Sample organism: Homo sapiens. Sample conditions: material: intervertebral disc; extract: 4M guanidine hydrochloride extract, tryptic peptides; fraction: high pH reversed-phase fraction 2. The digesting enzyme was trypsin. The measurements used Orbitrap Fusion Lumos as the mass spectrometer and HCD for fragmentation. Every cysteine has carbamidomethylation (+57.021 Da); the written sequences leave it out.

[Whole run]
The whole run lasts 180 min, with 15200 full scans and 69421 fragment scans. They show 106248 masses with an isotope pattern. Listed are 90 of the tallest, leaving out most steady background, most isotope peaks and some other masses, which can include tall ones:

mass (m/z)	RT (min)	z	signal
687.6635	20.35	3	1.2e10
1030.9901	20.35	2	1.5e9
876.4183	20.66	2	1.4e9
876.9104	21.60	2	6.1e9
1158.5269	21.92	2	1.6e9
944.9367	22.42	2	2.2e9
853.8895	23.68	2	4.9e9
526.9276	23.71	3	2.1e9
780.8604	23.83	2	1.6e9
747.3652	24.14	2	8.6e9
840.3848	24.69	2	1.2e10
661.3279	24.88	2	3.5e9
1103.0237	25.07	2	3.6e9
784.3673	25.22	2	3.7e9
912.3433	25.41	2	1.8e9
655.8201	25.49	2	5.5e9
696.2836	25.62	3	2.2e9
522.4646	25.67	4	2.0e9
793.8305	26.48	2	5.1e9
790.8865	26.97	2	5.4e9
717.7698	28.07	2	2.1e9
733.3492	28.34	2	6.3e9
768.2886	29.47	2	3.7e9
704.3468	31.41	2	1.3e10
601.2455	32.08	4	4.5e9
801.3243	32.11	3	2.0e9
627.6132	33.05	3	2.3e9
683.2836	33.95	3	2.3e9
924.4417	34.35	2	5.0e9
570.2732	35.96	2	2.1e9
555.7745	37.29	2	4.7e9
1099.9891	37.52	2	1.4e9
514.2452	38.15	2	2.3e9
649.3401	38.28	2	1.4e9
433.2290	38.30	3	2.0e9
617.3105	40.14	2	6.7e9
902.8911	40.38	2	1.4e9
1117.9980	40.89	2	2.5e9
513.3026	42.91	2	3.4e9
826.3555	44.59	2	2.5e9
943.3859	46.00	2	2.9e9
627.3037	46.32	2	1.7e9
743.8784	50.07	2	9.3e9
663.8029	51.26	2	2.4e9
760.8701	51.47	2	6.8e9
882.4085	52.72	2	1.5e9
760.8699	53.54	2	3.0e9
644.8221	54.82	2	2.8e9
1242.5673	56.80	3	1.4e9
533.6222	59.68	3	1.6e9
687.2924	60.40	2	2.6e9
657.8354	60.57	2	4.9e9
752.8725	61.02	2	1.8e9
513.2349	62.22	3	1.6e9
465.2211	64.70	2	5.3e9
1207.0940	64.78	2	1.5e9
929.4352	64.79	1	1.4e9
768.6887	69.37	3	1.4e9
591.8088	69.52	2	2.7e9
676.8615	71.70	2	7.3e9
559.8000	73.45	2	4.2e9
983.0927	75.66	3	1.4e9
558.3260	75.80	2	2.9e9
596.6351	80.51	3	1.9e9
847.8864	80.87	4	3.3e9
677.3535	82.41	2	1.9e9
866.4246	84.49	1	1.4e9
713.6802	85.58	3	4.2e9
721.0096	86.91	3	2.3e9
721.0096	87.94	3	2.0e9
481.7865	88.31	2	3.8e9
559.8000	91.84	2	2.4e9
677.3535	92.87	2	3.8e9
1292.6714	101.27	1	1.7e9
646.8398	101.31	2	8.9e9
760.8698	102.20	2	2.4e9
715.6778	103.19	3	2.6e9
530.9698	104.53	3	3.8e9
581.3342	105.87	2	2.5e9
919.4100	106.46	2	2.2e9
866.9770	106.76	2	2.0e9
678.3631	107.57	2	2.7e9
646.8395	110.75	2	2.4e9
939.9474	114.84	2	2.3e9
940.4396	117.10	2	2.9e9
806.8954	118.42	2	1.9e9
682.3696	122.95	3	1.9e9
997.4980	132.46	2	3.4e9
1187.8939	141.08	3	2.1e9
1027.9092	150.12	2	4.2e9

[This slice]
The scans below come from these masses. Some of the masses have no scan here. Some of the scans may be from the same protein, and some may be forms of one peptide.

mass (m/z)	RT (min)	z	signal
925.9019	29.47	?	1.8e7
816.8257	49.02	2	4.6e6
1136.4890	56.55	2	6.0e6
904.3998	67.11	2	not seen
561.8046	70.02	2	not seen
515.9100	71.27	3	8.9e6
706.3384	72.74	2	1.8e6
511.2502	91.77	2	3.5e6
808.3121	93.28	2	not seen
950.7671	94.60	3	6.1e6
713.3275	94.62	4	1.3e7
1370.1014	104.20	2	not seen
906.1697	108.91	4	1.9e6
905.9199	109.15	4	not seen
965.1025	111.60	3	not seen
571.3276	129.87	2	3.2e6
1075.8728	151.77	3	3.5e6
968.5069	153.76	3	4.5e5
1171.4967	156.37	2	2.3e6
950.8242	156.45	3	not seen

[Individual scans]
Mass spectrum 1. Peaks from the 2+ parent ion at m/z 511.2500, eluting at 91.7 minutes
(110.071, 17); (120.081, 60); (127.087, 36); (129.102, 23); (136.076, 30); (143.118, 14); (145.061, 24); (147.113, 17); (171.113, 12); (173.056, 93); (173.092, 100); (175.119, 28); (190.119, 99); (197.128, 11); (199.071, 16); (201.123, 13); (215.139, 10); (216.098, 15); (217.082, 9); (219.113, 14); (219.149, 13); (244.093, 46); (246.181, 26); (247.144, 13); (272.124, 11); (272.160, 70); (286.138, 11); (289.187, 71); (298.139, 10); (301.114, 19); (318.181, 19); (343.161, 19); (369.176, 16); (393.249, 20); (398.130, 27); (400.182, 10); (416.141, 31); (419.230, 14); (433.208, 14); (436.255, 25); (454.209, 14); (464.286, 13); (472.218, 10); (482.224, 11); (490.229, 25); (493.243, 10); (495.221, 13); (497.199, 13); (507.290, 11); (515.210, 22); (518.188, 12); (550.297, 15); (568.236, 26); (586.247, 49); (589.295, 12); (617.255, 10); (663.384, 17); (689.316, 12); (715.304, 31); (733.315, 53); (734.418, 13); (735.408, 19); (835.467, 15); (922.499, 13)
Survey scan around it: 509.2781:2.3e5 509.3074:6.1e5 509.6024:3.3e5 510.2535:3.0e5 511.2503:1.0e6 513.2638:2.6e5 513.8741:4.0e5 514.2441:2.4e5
Putative peptide: DGAGDVAFIR(cit) [fairly confident]
Assigned peaks: 289.187 (y_2) | 436.255 (y_3) | 507.290 (y_4) | 173.056 (b_2) | 244.093 (b_3) | 301.114 (b_4) | 416.141 (b_5) | 515.210 (b_6) | 586.247 (b_7) | 733.315 (b_8) | 272.160 (y_2-NH3) | 419.230 (y_3-NH3) | 398.130 (b_5-H2O) | 497.199 (b_6-H2O) | 568.236 (b_7-H2O) | 715.304 (b_8-H2O) | 145.061 (a_2) | 216.098 (a_3) | 143.118 (int(VA-CO)) | 171.113 (int(VA)) | 219.113 (int(AF)) | 272.124 (int(GDV)) | 286.138 (int(DVA)) | 318.181 (int(VAF)) | 343.161 (int(AGDV)) | 433.208 (int(DVAF)) | 120.081 (imm. F)

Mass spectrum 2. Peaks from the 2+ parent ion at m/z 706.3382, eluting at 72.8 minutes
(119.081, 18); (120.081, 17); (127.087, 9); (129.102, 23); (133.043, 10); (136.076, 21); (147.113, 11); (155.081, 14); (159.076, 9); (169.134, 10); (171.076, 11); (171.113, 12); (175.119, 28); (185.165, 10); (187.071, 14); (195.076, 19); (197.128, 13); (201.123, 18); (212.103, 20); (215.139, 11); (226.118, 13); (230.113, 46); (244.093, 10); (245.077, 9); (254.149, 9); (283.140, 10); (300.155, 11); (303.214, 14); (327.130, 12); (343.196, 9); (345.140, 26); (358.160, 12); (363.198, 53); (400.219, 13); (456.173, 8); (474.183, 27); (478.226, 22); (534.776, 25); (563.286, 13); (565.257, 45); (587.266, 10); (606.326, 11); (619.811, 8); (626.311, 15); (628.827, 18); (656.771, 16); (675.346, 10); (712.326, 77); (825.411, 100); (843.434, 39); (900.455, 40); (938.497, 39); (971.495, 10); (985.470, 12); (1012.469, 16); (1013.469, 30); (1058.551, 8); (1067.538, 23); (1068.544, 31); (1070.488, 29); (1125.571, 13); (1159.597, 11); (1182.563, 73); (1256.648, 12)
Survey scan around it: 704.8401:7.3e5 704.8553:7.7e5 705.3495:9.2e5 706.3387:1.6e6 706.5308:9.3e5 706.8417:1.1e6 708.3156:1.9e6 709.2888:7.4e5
Putative peptide: TQDEILFSN(deam)STR [confident]
Assigned peaks: 175.119 (y_1) | 363.198 (y_3) | 478.226 (y_4) | 565.257 (y_5) | 712.326 (y_6) | 825.411 (y_7) | 938.497 (y_8) | 1067.538 (y_9) | 1182.563 (y_10) | 230.113 (b_2) | 345.140 (b_3) | 474.183 (b_4) | 587.266 (b_5) | 212.103 (b_2-H2O) | 327.130 (b_3-H2O) | 456.173 (b_4-H2O) | 244.093 (int(QD)) | 245.077 (int(DE)) | 358.160 (int(DEI)) | 120.081 (imm. F) | 1068.544 (y_9 isotope)

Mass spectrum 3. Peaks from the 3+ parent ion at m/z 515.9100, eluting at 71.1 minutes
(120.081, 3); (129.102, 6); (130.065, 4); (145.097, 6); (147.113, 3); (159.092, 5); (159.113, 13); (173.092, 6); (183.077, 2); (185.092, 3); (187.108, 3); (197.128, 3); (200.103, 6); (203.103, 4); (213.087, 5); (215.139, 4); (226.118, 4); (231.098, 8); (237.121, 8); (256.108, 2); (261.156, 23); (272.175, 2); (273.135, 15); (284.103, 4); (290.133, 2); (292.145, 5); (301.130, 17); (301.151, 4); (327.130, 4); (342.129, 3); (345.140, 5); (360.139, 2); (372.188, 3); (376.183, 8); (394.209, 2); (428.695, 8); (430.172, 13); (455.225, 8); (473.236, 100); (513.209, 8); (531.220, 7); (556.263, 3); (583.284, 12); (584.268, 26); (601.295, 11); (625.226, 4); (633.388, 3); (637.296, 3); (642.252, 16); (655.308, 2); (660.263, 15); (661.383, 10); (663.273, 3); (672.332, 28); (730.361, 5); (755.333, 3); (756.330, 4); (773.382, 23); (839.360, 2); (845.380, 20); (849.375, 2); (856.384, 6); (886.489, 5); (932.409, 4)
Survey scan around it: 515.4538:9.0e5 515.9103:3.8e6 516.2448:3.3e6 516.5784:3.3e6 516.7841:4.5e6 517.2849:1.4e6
Putative peptide: NWETEITAQPDGGK [confident]
Assigned peaks: 147.113 (y_1) | 261.156 (y_3) | 376.183 (y_4) | 473.236 (y_5) | 237.121 (y_5++) | 601.295 (y_6) | 301.151 (y_6++) | 672.332 (y_7) | 773.382 (y_8) | 301.130 (b_2) | 430.172 (b_3) | 531.220 (b_4) | 660.263 (b_5) | 129.102 (y_1-H2O) | 187.108 (y_2-NH3) | 455.225 (y_5-H2O) | 583.284 (y_6-H2O) | 584.268 (y_6-NH3) | 292.145 (y_6-H2O++) | 655.308 (y_7-NH3) | 284.103 (b_2-NH3) | 513.209 (b_4-H2O) | 642.252 (b_5-H2O) | 755.333 (b_6-H2O) | 856.384 (b_7-H2O) | 273.135 (a_2) | 145.097 (int(TA-CO)) | 173.092 (int(TA)) | 185.092 (int(PD-CO)) | 197.128 (int(IT-H2O)) | 200.103 (int(AQ)) | 203.103 (int(ET-CO)) | 213.087 (int(PD)) | 215.139 (int(IT)) | 226.118 (int(QP)) | 231.098 (int(ET)) | 327.130 (int(PDGG)) | 342.129 (int(ETE-H2O)) | 360.139 (int(ETE)) | 159.092 (imm. W)

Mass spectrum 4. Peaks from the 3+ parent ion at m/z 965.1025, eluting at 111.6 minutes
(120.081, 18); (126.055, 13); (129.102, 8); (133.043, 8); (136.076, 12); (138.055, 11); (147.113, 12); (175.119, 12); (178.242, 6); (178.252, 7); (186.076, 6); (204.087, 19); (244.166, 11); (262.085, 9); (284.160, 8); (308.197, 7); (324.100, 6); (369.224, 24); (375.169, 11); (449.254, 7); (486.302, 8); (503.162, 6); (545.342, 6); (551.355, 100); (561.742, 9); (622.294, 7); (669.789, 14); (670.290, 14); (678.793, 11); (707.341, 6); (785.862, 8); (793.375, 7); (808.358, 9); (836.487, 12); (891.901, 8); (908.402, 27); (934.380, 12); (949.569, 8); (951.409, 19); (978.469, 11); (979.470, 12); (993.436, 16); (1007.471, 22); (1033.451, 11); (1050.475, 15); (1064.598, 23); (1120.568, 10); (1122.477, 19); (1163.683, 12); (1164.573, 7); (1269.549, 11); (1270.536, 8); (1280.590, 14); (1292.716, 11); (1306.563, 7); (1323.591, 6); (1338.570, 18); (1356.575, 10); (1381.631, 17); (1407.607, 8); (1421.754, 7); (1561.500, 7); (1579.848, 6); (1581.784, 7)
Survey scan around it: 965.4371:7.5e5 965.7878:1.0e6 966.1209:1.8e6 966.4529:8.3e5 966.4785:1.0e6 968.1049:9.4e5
Putative peptide: ADVQAHGEGQEFSITCLVDEEEMK(carb)K [fairly confident]
Assigned peaks: 147.113 (y_1) | 449.254 (y_3) | 707.341 (y_5) | 951.409 (y_7) | 1050.475 (y_8) | 1323.591 (y_10) | 622.294 (b_6) | 808.358 (b_8) | 993.436 (b_10) | 1122.477 (b_11) | 561.742 (b_11++) | 1269.549 (b_12) | 1356.575 (b_13) | 678.793 (b_13++) | 785.862 (b_15++) | 129.102 (y_1-H2O) | 934.380 (y_7-NH3) | 1033.451 (y_8-NH3) | 1306.563 (y_10-NH3) | 1407.607 (y_11-NH3) | 1338.570 (b_13-H2O) | 669.789 (b_13-H2O++) | 375.169 (int(ITC)) | 503.162 (int(DEEE)) | 120.081 (imm. F) | 133.043 (imm. C(cam)) | 670.290 (b_13-H2O++ isotope)

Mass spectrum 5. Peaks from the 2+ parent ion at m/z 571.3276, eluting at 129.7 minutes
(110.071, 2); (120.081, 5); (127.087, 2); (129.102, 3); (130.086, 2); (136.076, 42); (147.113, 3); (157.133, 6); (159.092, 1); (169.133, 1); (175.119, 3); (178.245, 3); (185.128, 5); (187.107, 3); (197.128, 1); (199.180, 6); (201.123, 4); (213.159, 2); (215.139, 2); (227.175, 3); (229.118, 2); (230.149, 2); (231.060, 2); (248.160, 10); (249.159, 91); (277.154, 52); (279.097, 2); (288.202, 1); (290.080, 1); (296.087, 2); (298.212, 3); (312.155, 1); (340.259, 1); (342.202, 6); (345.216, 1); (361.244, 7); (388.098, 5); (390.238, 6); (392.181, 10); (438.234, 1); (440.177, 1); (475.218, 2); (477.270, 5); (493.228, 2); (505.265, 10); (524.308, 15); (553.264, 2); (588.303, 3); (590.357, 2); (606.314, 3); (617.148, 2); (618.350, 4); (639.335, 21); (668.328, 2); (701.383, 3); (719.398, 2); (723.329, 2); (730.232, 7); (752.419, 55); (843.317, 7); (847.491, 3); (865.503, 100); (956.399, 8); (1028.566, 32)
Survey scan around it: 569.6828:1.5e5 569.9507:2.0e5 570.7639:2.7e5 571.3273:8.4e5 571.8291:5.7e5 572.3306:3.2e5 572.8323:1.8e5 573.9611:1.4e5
Putative peptide: IYILDYLTK [confident]
Assigned peaks: 147.113 (y_1) | 248.160 (y_2) | 361.244 (y_3) | 524.308 (y_4) | 639.335 (y_5) | 752.419 (y_6) | 865.503 (y_7) | 1028.566 (y_8) | 277.154 (b_2) | 390.238 (b_3) | 618.350 (b_5) | 129.102 (y_1-H2O) | 130.086 (y_1-NH3) | 230.149 (y_2-H2O) | 847.491 (y_7-H2O) | 249.159 (a_2) | 590.357 (a_5) | 197.128 (int(LT-H2O)) | 199.180 (int(IL-CO)) | 201.123 (int(LD-CO)) | 215.139 (int(LT)) | 227.175 (int(IL)) | 229.118 (int(LD)) | 279.097 (int(DY)) | 342.202 (int(ILD)) | 392.181 (int(LDY)) | 493.228 (int(DYLT)) | 505.265 (int(YILD)) | 136.076 (imm. Y)

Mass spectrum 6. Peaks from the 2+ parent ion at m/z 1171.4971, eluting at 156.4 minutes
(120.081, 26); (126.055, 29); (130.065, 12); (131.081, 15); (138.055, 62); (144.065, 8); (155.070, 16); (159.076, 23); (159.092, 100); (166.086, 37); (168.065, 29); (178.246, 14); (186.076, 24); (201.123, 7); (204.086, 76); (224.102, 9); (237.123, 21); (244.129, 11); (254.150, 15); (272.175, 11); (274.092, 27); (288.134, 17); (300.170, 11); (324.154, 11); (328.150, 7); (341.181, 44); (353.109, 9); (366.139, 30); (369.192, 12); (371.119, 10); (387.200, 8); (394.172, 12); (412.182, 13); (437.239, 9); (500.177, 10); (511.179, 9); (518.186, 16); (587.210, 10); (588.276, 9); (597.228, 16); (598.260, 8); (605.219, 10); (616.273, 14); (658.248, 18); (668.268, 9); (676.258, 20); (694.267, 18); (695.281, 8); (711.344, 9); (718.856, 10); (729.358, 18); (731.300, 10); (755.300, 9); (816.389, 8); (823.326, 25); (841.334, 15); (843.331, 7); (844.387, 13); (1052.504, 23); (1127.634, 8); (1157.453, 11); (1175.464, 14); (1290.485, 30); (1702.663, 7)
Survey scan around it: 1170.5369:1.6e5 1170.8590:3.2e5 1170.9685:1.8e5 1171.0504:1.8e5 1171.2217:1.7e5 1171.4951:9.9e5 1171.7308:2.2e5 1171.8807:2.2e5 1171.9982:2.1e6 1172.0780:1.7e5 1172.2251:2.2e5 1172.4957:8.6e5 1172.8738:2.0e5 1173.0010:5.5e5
Putative peptide: EDGSFSAFGNYDPSGSTWLSAF [fairly confident]
Assigned peaks: 166.086 (y_1) | 237.123 (y_2) | 324.154 (y_3) | 437.239 (y_4) | 1052.504 (y_10) | 694.267 (b_7) | 841.334 (b_8) | 1175.464 (b_11) | 1290.485 (b_12) | 371.119 (b_4-H2O) | 518.186 (b_5-H2O) | 605.219 (b_6-H2O) | 676.258 (b_7-H2O) | 823.326 (b_8-H2O) | 1157.453 (b_11-H2O) | 369.192 (int(WLS-H2O)) | 387.200 (int(WLS)) | 616.273 (int(PSGSTW)) | 120.081 (imm. F) | 159.092 (imm. W)

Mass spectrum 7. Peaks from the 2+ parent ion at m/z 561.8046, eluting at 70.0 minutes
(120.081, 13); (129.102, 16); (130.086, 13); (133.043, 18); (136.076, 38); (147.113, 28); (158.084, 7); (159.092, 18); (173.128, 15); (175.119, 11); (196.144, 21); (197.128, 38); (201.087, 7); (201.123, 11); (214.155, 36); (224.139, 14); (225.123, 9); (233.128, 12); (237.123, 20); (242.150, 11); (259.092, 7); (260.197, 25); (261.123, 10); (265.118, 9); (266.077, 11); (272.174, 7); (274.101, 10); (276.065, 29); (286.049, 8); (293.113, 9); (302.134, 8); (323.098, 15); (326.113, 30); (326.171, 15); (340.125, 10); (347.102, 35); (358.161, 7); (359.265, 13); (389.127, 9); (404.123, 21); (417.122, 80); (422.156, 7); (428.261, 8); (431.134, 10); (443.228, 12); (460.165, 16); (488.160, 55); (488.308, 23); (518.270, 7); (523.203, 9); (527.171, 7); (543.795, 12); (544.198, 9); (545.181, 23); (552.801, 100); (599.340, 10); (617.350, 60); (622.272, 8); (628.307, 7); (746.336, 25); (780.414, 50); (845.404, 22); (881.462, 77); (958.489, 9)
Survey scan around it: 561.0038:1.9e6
Putative peptide: QLTYEEVLK [confident]
Assigned peaks: 147.113 (y_1) | 260.197 (y_2) | 359.265 (y_3) | 488.308 (y_4) | 617.350 (y_5) | 780.414 (y_6) | 881.462 (y_7) | 242.150 (b_2) | 129.102 (y_1-H2O) | 130.086 (y_1-NH3) | 599.340 (y_5-H2O) | 224.139 (b_2-H2O) | 225.123 (b_2-NH3) | 326.171 (b_3-NH3) | 746.336 (b_6-H2O) | 845.404 (b_7-H2O) | 958.489 (b_8-H2O) | 214.155 (a_2) | 552.801 (precursor-H2O++) | 237.123 (int(TY-CO)) | 259.092 (int(EE)) | 265.118 (int(TY)) | 293.113 (int(YE)) | 358.161 (int(EEV)) | 422.156 (int(YEE)) | 523.203 (int(TYEE)) | 136.076 (imm. Y)

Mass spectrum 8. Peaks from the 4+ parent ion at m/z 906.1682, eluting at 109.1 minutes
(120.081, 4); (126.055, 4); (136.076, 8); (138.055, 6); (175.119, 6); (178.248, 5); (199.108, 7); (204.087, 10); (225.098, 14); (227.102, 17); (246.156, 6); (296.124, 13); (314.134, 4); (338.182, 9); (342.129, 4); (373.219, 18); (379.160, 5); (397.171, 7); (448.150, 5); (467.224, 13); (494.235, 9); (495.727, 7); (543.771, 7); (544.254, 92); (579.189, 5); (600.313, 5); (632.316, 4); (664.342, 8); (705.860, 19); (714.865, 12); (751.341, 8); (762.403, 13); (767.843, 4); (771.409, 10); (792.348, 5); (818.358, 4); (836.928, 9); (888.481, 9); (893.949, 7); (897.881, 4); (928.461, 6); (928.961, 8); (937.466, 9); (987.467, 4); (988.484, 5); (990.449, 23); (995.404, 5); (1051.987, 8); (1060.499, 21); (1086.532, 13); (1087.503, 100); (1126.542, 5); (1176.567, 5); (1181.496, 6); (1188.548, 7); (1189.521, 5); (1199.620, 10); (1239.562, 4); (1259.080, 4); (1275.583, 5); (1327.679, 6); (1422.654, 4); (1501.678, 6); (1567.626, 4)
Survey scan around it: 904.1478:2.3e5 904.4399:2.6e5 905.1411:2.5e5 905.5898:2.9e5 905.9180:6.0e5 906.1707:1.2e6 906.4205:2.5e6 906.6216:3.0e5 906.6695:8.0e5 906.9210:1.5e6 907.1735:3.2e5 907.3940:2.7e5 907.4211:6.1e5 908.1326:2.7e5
Putative peptide: SHLEPTNHAVIQTLMNSMDPESTPPTCCVPTR with an M+1 precursor [confident]
Assigned peaks: 175.119 (y_1) | 373.219 (y_3) | 632.316 (y_5) | 792.348 (y_6) | 990.449 (y_8) | 495.727 (y_8++) | 1087.503 (y_9) | 544.254 (y_9++) | 1188.548 (y_10) | 1275.583 (y_11) | 1501.678 (y_13) | 751.341 (y_13++) | 225.098 (b_2) | 338.182 (b_3) | 467.224 (b_4) | 987.467 (b_9) | 494.235 (b_9++) | 1086.532 (b_10) | 543.771 (b_10++) | 1199.620 (b_11) | 600.313 (b_11++) | 1327.679 (b_12) | 664.342 (b_12++) | 714.865 (b_13++) | 771.409 (b_14++) | 836.928 (b_15++) | 893.949 (b_16++) | 937.466 (b_17++) | 1060.499 (b_19++) | 705.860 (b_13-H2O++) | 762.403 (b_14-H2O++) | 928.461 (b_17-H2O++) | 928.961 (b_17-NH3++) | 1051.987 (b_19-NH3++) | 1259.080 (b_23-NH3++) | 199.108 (int(PT)) | 227.102 (int(EP)) | 296.124 (int(PES-H2O)) | 314.134 (int(PES)) | 342.129 (int(DPE)) | 448.150 (int(NSMD))

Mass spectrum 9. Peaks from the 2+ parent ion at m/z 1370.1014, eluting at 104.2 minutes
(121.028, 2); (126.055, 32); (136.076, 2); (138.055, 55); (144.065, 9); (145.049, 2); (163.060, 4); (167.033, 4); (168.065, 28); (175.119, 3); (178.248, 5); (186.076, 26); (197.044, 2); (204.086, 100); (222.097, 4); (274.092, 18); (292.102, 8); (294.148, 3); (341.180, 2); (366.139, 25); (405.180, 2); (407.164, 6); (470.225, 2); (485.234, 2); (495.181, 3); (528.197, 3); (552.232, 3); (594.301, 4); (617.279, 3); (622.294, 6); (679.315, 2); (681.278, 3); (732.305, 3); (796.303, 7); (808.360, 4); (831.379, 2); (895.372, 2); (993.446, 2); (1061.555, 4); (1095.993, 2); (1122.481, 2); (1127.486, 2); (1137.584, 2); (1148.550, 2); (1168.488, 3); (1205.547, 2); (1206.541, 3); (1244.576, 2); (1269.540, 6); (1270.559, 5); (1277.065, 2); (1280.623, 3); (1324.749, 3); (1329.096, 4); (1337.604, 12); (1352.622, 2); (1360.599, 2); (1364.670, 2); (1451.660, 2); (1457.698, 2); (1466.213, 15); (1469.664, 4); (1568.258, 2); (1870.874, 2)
Putative peptide: ADVQAHGEGQEFSITCLVDEEEM(ox)K with an M+1 precursor [fairly confident]
Assigned peaks: 294.148 (y_2) | 552.232 (y_4) | 681.278 (y_5) | 796.303 (y_6) | 895.372 (y_7) | 1168.488 (y_9) | 1127.486 (y_19++) | 485.234 (b_5) | 622.294 (b_6) | 679.315 (b_7) | 808.360 (b_8) | 993.446 (b_10) | 1122.481 (b_11) | 1269.540 (b_12) | 1469.664 (b_14) | 405.180 (y_3-H2O) | 617.279 (y_5-CH4SO) | 732.305 (y_6-CH4SO) | 831.379 (y_7-CH4SO) | 1451.660 (b_14-H2O) | 594.301 (a_6) | 1337.604 (precursor-CH4SO++) | 1360.599 (precursor-H2O++)

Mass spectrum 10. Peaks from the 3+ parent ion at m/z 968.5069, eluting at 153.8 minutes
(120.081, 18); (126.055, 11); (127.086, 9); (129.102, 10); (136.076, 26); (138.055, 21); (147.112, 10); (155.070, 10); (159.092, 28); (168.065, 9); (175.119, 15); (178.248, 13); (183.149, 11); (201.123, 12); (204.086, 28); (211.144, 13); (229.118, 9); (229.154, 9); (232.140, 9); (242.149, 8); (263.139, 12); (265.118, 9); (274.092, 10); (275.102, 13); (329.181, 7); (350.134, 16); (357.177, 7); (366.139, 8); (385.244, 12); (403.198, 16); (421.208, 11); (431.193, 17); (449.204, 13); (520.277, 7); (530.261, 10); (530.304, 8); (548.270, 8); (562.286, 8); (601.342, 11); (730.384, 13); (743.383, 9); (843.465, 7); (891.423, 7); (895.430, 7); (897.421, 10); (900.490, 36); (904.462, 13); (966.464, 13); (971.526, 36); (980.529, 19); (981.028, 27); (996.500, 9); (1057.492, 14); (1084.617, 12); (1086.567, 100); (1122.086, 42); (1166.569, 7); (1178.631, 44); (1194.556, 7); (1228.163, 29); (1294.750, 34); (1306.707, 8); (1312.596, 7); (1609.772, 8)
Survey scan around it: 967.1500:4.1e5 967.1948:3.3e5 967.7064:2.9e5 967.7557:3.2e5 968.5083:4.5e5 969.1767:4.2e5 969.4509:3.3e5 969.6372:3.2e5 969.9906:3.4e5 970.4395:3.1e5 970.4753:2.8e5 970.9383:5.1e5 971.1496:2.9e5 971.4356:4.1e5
Putative peptide: EYGVVLAPDGSTVAVEPLLAGLEAGLQGR, carrying a sodium ion in place of a proton (+21.982 Da) at an undetermined site [fairly confident]
Assigned peaks: 175.119 (y_1) | 232.140 (y_2) | 530.304 (y_5) | 601.342 (y_6) | 730.384 (y_7) | 843.465 (y_8) | 900.490 (y_9) | 971.526 (y_10) | 1084.617 (y_11) | 1294.750 (y_13) | 1086.567 (y_22++) | 1122.086 (y_23++) | 1178.631 (y_24++) | 1228.163 (y_25++) | 350.134 (b_3) | 449.204 (b_4) | 548.270 (b_5) | 1609.772 (b_16) | 275.102 (b_2-H2O) | 431.193 (b_4-H2O) | 530.261 (b_5-H2O) | 265.118 (a_2) | 421.208 (a_4) | 520.277 (a_5) | 183.149 (int(PL-CO)) | 201.123 (int(TV)) | 211.144 (int(PL)) | 229.118 (int(VE)) | 242.149 (int(LQ)) | 136.076 (imm. Y)

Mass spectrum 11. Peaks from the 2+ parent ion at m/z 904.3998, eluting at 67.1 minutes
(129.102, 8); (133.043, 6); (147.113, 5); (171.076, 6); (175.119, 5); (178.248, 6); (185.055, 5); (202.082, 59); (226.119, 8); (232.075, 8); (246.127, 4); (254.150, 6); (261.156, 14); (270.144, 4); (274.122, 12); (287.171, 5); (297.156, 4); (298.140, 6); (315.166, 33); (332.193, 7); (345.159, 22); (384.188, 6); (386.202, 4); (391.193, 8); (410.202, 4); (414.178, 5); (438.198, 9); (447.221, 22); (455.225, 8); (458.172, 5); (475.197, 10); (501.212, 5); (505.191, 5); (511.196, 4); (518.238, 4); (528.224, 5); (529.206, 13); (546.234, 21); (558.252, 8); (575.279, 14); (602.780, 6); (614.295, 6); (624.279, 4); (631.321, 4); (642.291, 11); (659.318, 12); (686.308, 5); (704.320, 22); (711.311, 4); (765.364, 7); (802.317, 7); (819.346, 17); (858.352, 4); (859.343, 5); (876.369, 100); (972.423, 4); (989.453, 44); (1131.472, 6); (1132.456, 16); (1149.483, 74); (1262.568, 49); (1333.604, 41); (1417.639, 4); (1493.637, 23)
Putative peptide: SNLCALCIGDEQGENK [confident]
Assigned peaks: 147.113 (y_1) | 261.156 (y_2) | 447.221 (y_4) | 575.279 (y_5) | 704.320 (y_6) | 876.369 (y_8) | 1149.483 (y_10) | 1262.568 (y_11) | 1333.604 (y_12) | 1493.637 (y_13) | 202.082 (b_2) | 315.166 (b_3) | 475.197 (b_4) | 546.234 (b_5) | 659.318 (b_6) | 819.346 (b_7) | 989.453 (b_9) | 129.102 (y_1-H2O) | 558.252 (y_5-NH3) | 686.308 (y_6-H2O) | 858.352 (y_8-H2O) | 859.343 (y_8-NH3) | 1131.472 (y_10-H2O) | 1132.456 (y_10-NH3) | 185.055 (b_2-NH3) | 297.156 (b_3-H2O) | 298.140 (b_3-NH3) | 458.172 (b_4-NH3) | 528.224 (b_5-H2O) | 529.206 (b_5-NH3) | 642.291 (b_6-NH3) | 802.317 (b_7-NH3) | 972.423 (b_9-NH3) | 287.171 (a_3) | 518.238 (a_5) | 631.321 (a_6) | 232.075 (int(CA)) | 246.127 (int(LC-CO)) | 274.122 (int(LC)) | 345.159 (int(LCA)) | 505.191 (int(CALC)) | 133.043 (imm. C(cam))

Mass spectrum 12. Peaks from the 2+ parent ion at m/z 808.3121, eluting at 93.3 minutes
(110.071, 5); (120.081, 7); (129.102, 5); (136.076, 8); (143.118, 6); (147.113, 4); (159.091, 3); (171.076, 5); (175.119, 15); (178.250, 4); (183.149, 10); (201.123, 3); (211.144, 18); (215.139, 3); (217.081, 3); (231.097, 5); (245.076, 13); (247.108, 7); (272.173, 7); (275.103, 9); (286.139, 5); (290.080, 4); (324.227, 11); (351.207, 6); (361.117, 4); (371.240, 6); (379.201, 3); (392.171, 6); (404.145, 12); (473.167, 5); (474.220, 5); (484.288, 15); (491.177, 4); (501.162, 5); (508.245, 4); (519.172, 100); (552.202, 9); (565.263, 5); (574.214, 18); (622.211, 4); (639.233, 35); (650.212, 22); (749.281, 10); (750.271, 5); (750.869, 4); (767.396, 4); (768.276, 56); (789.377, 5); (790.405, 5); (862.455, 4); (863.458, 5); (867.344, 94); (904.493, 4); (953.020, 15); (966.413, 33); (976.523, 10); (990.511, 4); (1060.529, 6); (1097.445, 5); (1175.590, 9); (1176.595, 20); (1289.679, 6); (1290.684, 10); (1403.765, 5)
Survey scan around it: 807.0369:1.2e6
Putative peptide: (pyro)-QYEDMVVESCGCR [confident]
Assigned peaks: 175.119 (y_1) | 392.171 (y_3) | 552.202 (y_4) | 639.233 (y_5) | 768.276 (y_6) | 867.344 (y_7) | 966.413 (y_8) | 1097.445 (y_9) | 275.103 (b_2) | 404.145 (b_3) | 519.172 (b_4) | 650.212 (b_5) | 749.281 (b_6) | 622.211 (y_5-NH3) | 750.271 (y_6-H2O) | 501.162 (b_4-H2O) | 247.108 (a_2) | 491.177 (a_4) | 217.081 (int(ES)) | 245.076 (int(ED)) | 136.076 (imm. Y)

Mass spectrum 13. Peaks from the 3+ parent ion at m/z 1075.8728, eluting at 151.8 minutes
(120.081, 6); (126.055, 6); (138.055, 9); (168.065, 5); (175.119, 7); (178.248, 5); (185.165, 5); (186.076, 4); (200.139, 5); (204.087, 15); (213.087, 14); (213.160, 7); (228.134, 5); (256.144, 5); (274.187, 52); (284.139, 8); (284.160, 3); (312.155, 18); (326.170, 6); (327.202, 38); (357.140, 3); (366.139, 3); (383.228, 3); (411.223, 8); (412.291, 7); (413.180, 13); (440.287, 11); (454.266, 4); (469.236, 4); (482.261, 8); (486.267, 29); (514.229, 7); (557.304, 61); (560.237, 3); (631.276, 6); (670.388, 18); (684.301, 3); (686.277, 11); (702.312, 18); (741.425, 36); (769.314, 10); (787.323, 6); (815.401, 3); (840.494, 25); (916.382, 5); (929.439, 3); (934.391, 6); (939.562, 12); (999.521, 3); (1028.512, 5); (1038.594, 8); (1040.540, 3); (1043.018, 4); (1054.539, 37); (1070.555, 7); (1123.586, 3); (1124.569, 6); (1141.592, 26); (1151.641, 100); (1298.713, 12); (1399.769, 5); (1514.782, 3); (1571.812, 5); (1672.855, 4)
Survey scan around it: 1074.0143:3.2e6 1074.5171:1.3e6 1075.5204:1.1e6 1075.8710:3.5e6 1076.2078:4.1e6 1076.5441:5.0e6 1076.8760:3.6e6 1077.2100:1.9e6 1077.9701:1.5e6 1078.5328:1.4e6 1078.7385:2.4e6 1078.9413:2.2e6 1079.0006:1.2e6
Putative peptide: VINLPLDSM(ox)AAPWETGDTFPDVVAIAPDVR [confident]
Assigned peaks: 175.119 (y_1) | 274.187 (y_2) | 486.267 (y_4) | 557.304 (y_5) | 670.388 (y_6) | 741.425 (y_7) | 840.494 (y_8) | 939.562 (y_9) | 1151.641 (y_11) | 1298.713 (y_12) | 1399.769 (y_13) | 1514.782 (y_14) | 1571.812 (y_15) | 1672.855 (y_16) | 1043.018 (y_19++) | 213.160 (b_2) | 327.202 (b_3) | 440.287 (b_4) | 999.521 (b_9) | 1070.555 (b_10) | 1141.592 (b_11) | 469.236 (y_4-NH3) | 1123.586 (b_11-H2O) | 1124.569 (b_11-NH3) | 185.165 (a_2) | 412.291 (a_4) | 1054.539 (precursor-CH4SO+++) | 200.139 (int(IN-CO)) | 213.087 (int(PD)) | 228.134 (int(IN)) | 256.144 (int(PW-CO)) | 284.139 (int(PW)) | 312.155 (int(PDV)) | 326.170 (int(PLD)) | 411.223 (int(PDVV)) | 413.180 (int(PWE)) | 482.261 (int(PDVVA)) | 514.229 (int(PWET)) | 560.237 (int(PLDSM(ox))) | 631.276 (int(PLDSM(ox)A)) | 686.277 (int(PWETGD)) | 120.081 (imm. F)

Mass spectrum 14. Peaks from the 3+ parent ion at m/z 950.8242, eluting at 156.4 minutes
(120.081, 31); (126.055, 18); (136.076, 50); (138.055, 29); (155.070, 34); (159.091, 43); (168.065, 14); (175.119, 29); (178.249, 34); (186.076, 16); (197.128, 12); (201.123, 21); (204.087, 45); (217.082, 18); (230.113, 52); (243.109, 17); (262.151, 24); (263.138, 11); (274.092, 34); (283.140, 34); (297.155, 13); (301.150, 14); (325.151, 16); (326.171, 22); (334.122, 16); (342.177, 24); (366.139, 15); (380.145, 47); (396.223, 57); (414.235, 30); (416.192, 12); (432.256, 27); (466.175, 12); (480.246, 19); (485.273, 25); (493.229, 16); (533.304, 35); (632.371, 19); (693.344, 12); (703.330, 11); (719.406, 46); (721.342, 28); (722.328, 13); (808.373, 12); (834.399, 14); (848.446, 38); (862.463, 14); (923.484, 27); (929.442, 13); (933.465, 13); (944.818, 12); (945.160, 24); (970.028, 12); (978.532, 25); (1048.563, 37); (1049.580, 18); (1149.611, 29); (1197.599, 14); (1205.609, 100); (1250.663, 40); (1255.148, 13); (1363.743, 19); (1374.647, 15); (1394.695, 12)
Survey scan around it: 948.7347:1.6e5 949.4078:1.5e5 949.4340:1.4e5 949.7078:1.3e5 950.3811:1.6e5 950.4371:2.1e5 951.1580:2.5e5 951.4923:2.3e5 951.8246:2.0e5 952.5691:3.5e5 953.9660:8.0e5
Putative peptide: SEYLDLSSPGPVEILTTVTESVTGISR [confident]
Assigned peaks: 175.119 (y_1) | 262.151 (y_2) | 432.256 (y_4) | 533.304 (y_5) | 632.371 (y_6) | 719.406 (y_7) | 848.446 (y_8) | 1048.563 (y_10) | 1149.611 (y_11) | 1250.663 (y_12) | 1363.743 (y_13) | 978.532 (y_19++) | 217.082 (b_2) | 380.145 (b_3) | 493.229 (b_4) | 721.342 (b_6) | 808.373 (b_7) | 1374.647 (b_13) | 970.028 (y_19-NH3++) | 703.330 (b_6-H2O) | 693.344 (a_6) | 944.818 (precursor-H2O+++) | 326.171 (int(PVE)) | 480.246 (int(PGPVE)) | 136.076 (imm. Y) | 945.160 (precursor-H2O+++ isotope)

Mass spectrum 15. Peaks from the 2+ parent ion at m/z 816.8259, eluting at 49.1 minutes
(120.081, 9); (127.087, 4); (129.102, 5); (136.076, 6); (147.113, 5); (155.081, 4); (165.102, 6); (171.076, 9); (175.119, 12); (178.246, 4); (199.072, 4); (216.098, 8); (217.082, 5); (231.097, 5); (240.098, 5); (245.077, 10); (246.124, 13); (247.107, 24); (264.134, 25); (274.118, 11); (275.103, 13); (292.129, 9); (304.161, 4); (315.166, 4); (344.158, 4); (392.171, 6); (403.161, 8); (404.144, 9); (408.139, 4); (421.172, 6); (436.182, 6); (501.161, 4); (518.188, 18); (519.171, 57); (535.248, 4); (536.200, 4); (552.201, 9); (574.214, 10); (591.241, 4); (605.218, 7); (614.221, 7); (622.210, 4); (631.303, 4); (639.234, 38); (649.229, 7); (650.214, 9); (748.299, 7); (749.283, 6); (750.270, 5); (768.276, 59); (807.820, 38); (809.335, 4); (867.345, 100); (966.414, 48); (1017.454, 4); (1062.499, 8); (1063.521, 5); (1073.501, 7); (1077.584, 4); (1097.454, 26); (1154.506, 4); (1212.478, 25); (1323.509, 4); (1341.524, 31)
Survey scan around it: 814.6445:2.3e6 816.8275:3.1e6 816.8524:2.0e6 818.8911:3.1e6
Compared with scan 12, the neutral mass is about 17.03 Da heavier. Shared peaks include scan 12's y_1, y_3, y_4, y_5, y_6, y_7, y_8 and y_9. Moved by the same mass: that scan's b_2 to 292.129, b_3 to 421.172, b_4 to 536.200.
Putative peptide: QYEDMVVESCGCR [confident]
Assigned peaks: 175.119 (y_1) | 392.171 (y_3) | 552.201 (y_4) | 639.234 (y_5) | 768.276 (y_6) | 867.345 (y_7) | 966.414 (y_8) | 1097.454 (y_9) | 1212.478 (y_10) | 1341.524 (y_11) | 292.129 (b_2) | 421.172 (b_3) | 536.200 (b_4) | 622.210 (y_5-NH3) | 750.270 (y_6-H2O) | 1323.509 (y_11-H2O) | 274.118 (b_2-H2O) | 275.103 (b_2-NH3) | 403.161 (b_3-H2O) | 404.144 (b_3-NH3) | 518.188 (b_4-H2O) | 519.171 (b_4-NH3) | 649.229 (b_5-H2O) | 650.214 (b_5-NH3) | 748.299 (b_6-H2O) | 749.283 (b_6-NH3) | 264.134 (a_2) | 807.820 (precursor-H2O++) | 199.072 (int(ES-H2O)) | 217.082 (int(ES)) | 245.077 (int(ED)) | 408.139 (int(YED)) | 136.076 (imm. Y)

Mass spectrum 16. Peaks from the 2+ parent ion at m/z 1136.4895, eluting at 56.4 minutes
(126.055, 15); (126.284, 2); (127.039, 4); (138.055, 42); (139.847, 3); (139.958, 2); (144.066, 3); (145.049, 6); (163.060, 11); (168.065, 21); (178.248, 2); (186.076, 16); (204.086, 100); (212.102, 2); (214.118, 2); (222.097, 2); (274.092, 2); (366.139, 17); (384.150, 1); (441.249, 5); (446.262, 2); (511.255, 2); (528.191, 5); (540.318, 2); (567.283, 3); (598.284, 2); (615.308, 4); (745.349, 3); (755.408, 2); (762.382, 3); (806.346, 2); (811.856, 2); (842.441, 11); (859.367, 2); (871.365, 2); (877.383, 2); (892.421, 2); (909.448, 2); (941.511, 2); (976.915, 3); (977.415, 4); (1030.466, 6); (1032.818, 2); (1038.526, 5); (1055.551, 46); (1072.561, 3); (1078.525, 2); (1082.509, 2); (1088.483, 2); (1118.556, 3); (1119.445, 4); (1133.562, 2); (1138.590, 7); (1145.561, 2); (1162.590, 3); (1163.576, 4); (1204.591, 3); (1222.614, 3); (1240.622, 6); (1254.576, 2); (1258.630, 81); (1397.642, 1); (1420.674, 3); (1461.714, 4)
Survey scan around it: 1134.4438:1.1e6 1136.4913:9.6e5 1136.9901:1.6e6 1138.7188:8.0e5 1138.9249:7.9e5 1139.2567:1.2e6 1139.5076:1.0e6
Putative peptide: N(HexNAc2Hex5)VSTNVFFK [fairly confident]
Assigned peaks: 441.249 (y_3) | 540.318 (y_4) | 755.408 (y_6) | 842.441 (y_7) | 941.511 (y_8) | 214.118 (b_2) | 615.308 (b_6) | 762.382 (b_7) | 909.448 (b_8) | 598.284 (b_6-NH3) | 745.349 (b_7-NH3) | 892.421 (b_8-NH3) | 138.055 (HexNAc fragment oxonium) | 144.066 (HexNAc fragment oxonium) | 168.065 (HexNAc-2H2O oxonium) | 186.076 (HexNAc-H2O oxonium) | 204.086 (HexNAc oxonium) | 366.139 (HexHexNAc oxonium) | 528.191 (Hex2HexNAc oxonium) | 1055.551 (Y0) | 1258.630 (Y1) | 1461.714 (Y2)

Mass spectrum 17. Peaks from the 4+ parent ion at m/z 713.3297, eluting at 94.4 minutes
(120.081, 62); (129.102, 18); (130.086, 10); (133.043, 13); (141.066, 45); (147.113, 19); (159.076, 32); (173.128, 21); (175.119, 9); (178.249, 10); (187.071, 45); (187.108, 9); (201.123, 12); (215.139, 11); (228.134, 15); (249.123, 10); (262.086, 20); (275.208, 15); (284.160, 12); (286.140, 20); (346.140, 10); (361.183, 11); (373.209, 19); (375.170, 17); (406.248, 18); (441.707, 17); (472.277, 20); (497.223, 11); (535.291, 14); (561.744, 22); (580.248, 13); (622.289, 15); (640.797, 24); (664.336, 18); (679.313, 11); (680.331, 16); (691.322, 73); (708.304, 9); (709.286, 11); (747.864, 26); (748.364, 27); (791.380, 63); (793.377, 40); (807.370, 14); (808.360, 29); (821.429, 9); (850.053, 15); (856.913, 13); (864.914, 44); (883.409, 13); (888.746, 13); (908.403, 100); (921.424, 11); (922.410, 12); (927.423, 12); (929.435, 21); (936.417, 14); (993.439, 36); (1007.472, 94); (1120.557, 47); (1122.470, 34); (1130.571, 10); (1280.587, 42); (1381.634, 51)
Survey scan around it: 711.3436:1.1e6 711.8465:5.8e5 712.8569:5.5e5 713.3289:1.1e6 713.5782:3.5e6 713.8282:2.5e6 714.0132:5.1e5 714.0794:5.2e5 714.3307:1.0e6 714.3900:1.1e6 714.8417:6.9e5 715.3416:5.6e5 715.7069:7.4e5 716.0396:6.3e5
Relative to scan 4, this peptide measures about 43.00 Da lighter. Recurring here: scan 4's b_6, b_8, b_10, b_11++ and y_1. Moved by the same mass: that scan's y_3 to 406.248, y_5 to 664.336, y_7 to 908.403, y_8 to 1007.472, y_10 to 1280.587.
Putative peptide: ADVQAHGEGQEFSITCLVDEEEMKK [confident]
Assigned peaks: 147.113 (y_1) | 275.208 (y_2) | 406.248 (y_3) | 535.291 (y_4) | 664.336 (y_5) | 793.377 (y_6) | 908.403 (y_7) | 1007.472 (y_8) | 1120.557 (y_9) | 1280.587 (y_10) | 640.797 (y_10++) | 1381.634 (y_11) | 691.322 (y_11++) | 747.864 (y_12++) | 791.380 (y_13++) | 864.914 (y_14++) | 929.435 (y_15++) | 888.746 (y_23+++) | 187.071 (b_2) | 286.140 (b_3) | 622.289 (b_6) | 679.313 (b_7) | 808.360 (b_8) | 993.439 (b_10) | 497.223 (b_10++) | 561.744 (b_11++) | 922.410 (b_17++) | 129.102 (y_1-H2O) | 130.086 (y_1-NH3) | 159.076 (a_2) | 173.128 (int(SI-CO)) | 201.123 (int(SI)) | 215.139 (int(IT)) | 228.134 (int(VQ)) | 262.086 (int(TC)) | 375.170 (int(ITC)) | 120.081 (imm. F) | 133.043 (imm. C(cam)) | 748.364 (y_12++ isotope)

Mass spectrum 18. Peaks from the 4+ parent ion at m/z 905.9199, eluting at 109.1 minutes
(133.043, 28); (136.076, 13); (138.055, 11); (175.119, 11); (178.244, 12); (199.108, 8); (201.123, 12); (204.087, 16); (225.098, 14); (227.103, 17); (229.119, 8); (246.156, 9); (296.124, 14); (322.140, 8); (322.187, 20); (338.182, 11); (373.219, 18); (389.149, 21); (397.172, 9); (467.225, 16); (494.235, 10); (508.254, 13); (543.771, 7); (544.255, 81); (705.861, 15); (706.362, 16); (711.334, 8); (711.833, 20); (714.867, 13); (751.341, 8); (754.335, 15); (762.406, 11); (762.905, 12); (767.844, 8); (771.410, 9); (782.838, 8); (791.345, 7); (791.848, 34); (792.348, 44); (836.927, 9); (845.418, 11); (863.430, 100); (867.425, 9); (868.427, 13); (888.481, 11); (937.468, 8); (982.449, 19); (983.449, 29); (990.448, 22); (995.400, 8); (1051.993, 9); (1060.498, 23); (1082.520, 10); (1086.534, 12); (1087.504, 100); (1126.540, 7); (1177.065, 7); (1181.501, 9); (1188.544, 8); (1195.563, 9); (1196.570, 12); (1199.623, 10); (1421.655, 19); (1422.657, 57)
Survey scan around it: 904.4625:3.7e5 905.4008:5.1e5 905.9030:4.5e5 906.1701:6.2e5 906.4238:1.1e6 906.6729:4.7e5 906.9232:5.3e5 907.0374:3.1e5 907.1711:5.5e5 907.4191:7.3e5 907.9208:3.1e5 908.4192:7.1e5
Putative peptide: SHLEPTNHAVIQTLMNSMDPESTPPTCCVPTR [confident]
Assigned peaks: 175.119 (y_1) | 373.219 (y_3) | 792.348 (y_6) | 990.448 (y_8) | 1087.504 (y_9) | 544.255 (y_9++) | 1188.544 (y_10) | 751.341 (y_13++) | 1421.655 (y_25++) | 225.098 (b_2) | 338.182 (b_3) | 467.225 (b_4) | 494.235 (b_9++) | 1086.534 (b_10) | 543.771 (b_10++) | 1199.623 (b_11) | 714.867 (b_13++) | 771.410 (b_14++) | 836.927 (b_15++) | 937.468 (b_17++) | 1060.498 (b_19++) | 705.861 (b_13-H2O++) | 762.406 (b_14-H2O++) | 1051.993 (b_19-NH3++) | 199.108 (int(PT)) | 227.103 (int(EP)) | 133.043 (imm. C(cam)) | 706.362 (b_13-H2O++ isotope) | 762.905 (b_14-H2O++ isotope)

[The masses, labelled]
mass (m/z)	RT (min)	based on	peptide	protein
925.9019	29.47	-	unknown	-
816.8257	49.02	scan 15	QYEDMVVESCGCR	GDF5 (or a close relative)
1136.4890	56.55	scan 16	N(HexNAc2Hex5)VSTNVFFK	CD109
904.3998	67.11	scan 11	SNLCALCIGDEQGENK	LTF
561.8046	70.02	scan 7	QLTYEEVLK	ITIH1
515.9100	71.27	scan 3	NWETEITAQPDGGK	CLEC3B
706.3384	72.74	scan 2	TQDEILFSN(deam)STR	CD109
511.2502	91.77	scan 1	DGAGDVAFIR(cit)	LTF
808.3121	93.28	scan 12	(pyro)-QYEDMVVESCGCR	GDF5 (or a close relative)
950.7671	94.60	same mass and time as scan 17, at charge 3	ADVQAHGEGQEFSITCLVDEEEMKK	ITIH1
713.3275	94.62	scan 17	ADVQAHGEGQEFSITCLVDEEEMKK	ITIH1
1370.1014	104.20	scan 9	ADVQAHGEGQEFSITCLVDEEEM(ox)K with an M+1 precursor	ITIH1
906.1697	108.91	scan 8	SHLEPTNHAVIQTLMNSMDPESTPPTCCVPTR with an M+1 precursor	GDF5
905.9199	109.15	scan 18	SHLEPTNHAVIQTLMNSMDPESTPPTCCVPTR	GDF5
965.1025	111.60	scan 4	ADVQAHGEGQEFSITCLVDEEEMK(carb)K	ITIH1
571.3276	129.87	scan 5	IYILDYLTK	CD109
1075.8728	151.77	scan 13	VINLPLDSM(ox)AAPWETGDTFPDVVAIAPDVR	PGLYRP2
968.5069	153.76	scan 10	EYGVVLAPDGSTVAVEPLLAGLEAGLQGR and a sodium ion in place of a proton (+21.982 Da), position not fixed by the fragments	PGLYRP2
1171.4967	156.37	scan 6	EDGSFSAFGNYDPSGSTWLSAF	CD109
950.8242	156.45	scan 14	SEYLDLSSPGPVEILTTVTESVTGISR	CD109

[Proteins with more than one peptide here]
- Scans 1 and 11: 2 peptides of Lactotransferrin (LTF, P02788). These scans cover residues 220-229 and 520-535 of its 710 residues.
- Scans 2, 5, 6, 14 and 16: 5 peptides of CD109 antigen (CD109, Q6YHK3). These scans cover residues 110-121, 310-345, 933-941 and 970-991 of its 1445 residues.
- Scans 4, 7, 9 and 17: 3 peptides of Inter-alpha-trypsin inhibitor heavy chain H1 (ITIH1, P19827). These scans cover residues 161-169 and 525-549 of its 911 residues.
- Scans 8, 12, 15 and 18: 2 peptides of Growth/differentiation factor 5 (GDF5, P43026). These scans cover residues 439-470 and 489-501 of its 501 residues. 1 of the peptides could also come from a close relative.
- Scans 10 and 13: 2 peptides of N-acetylmuramoyl-L-alanine amidase (PGLYRP2, Q96PD5). These scans cover residues 107-135 and 137-166 of its 576 residues.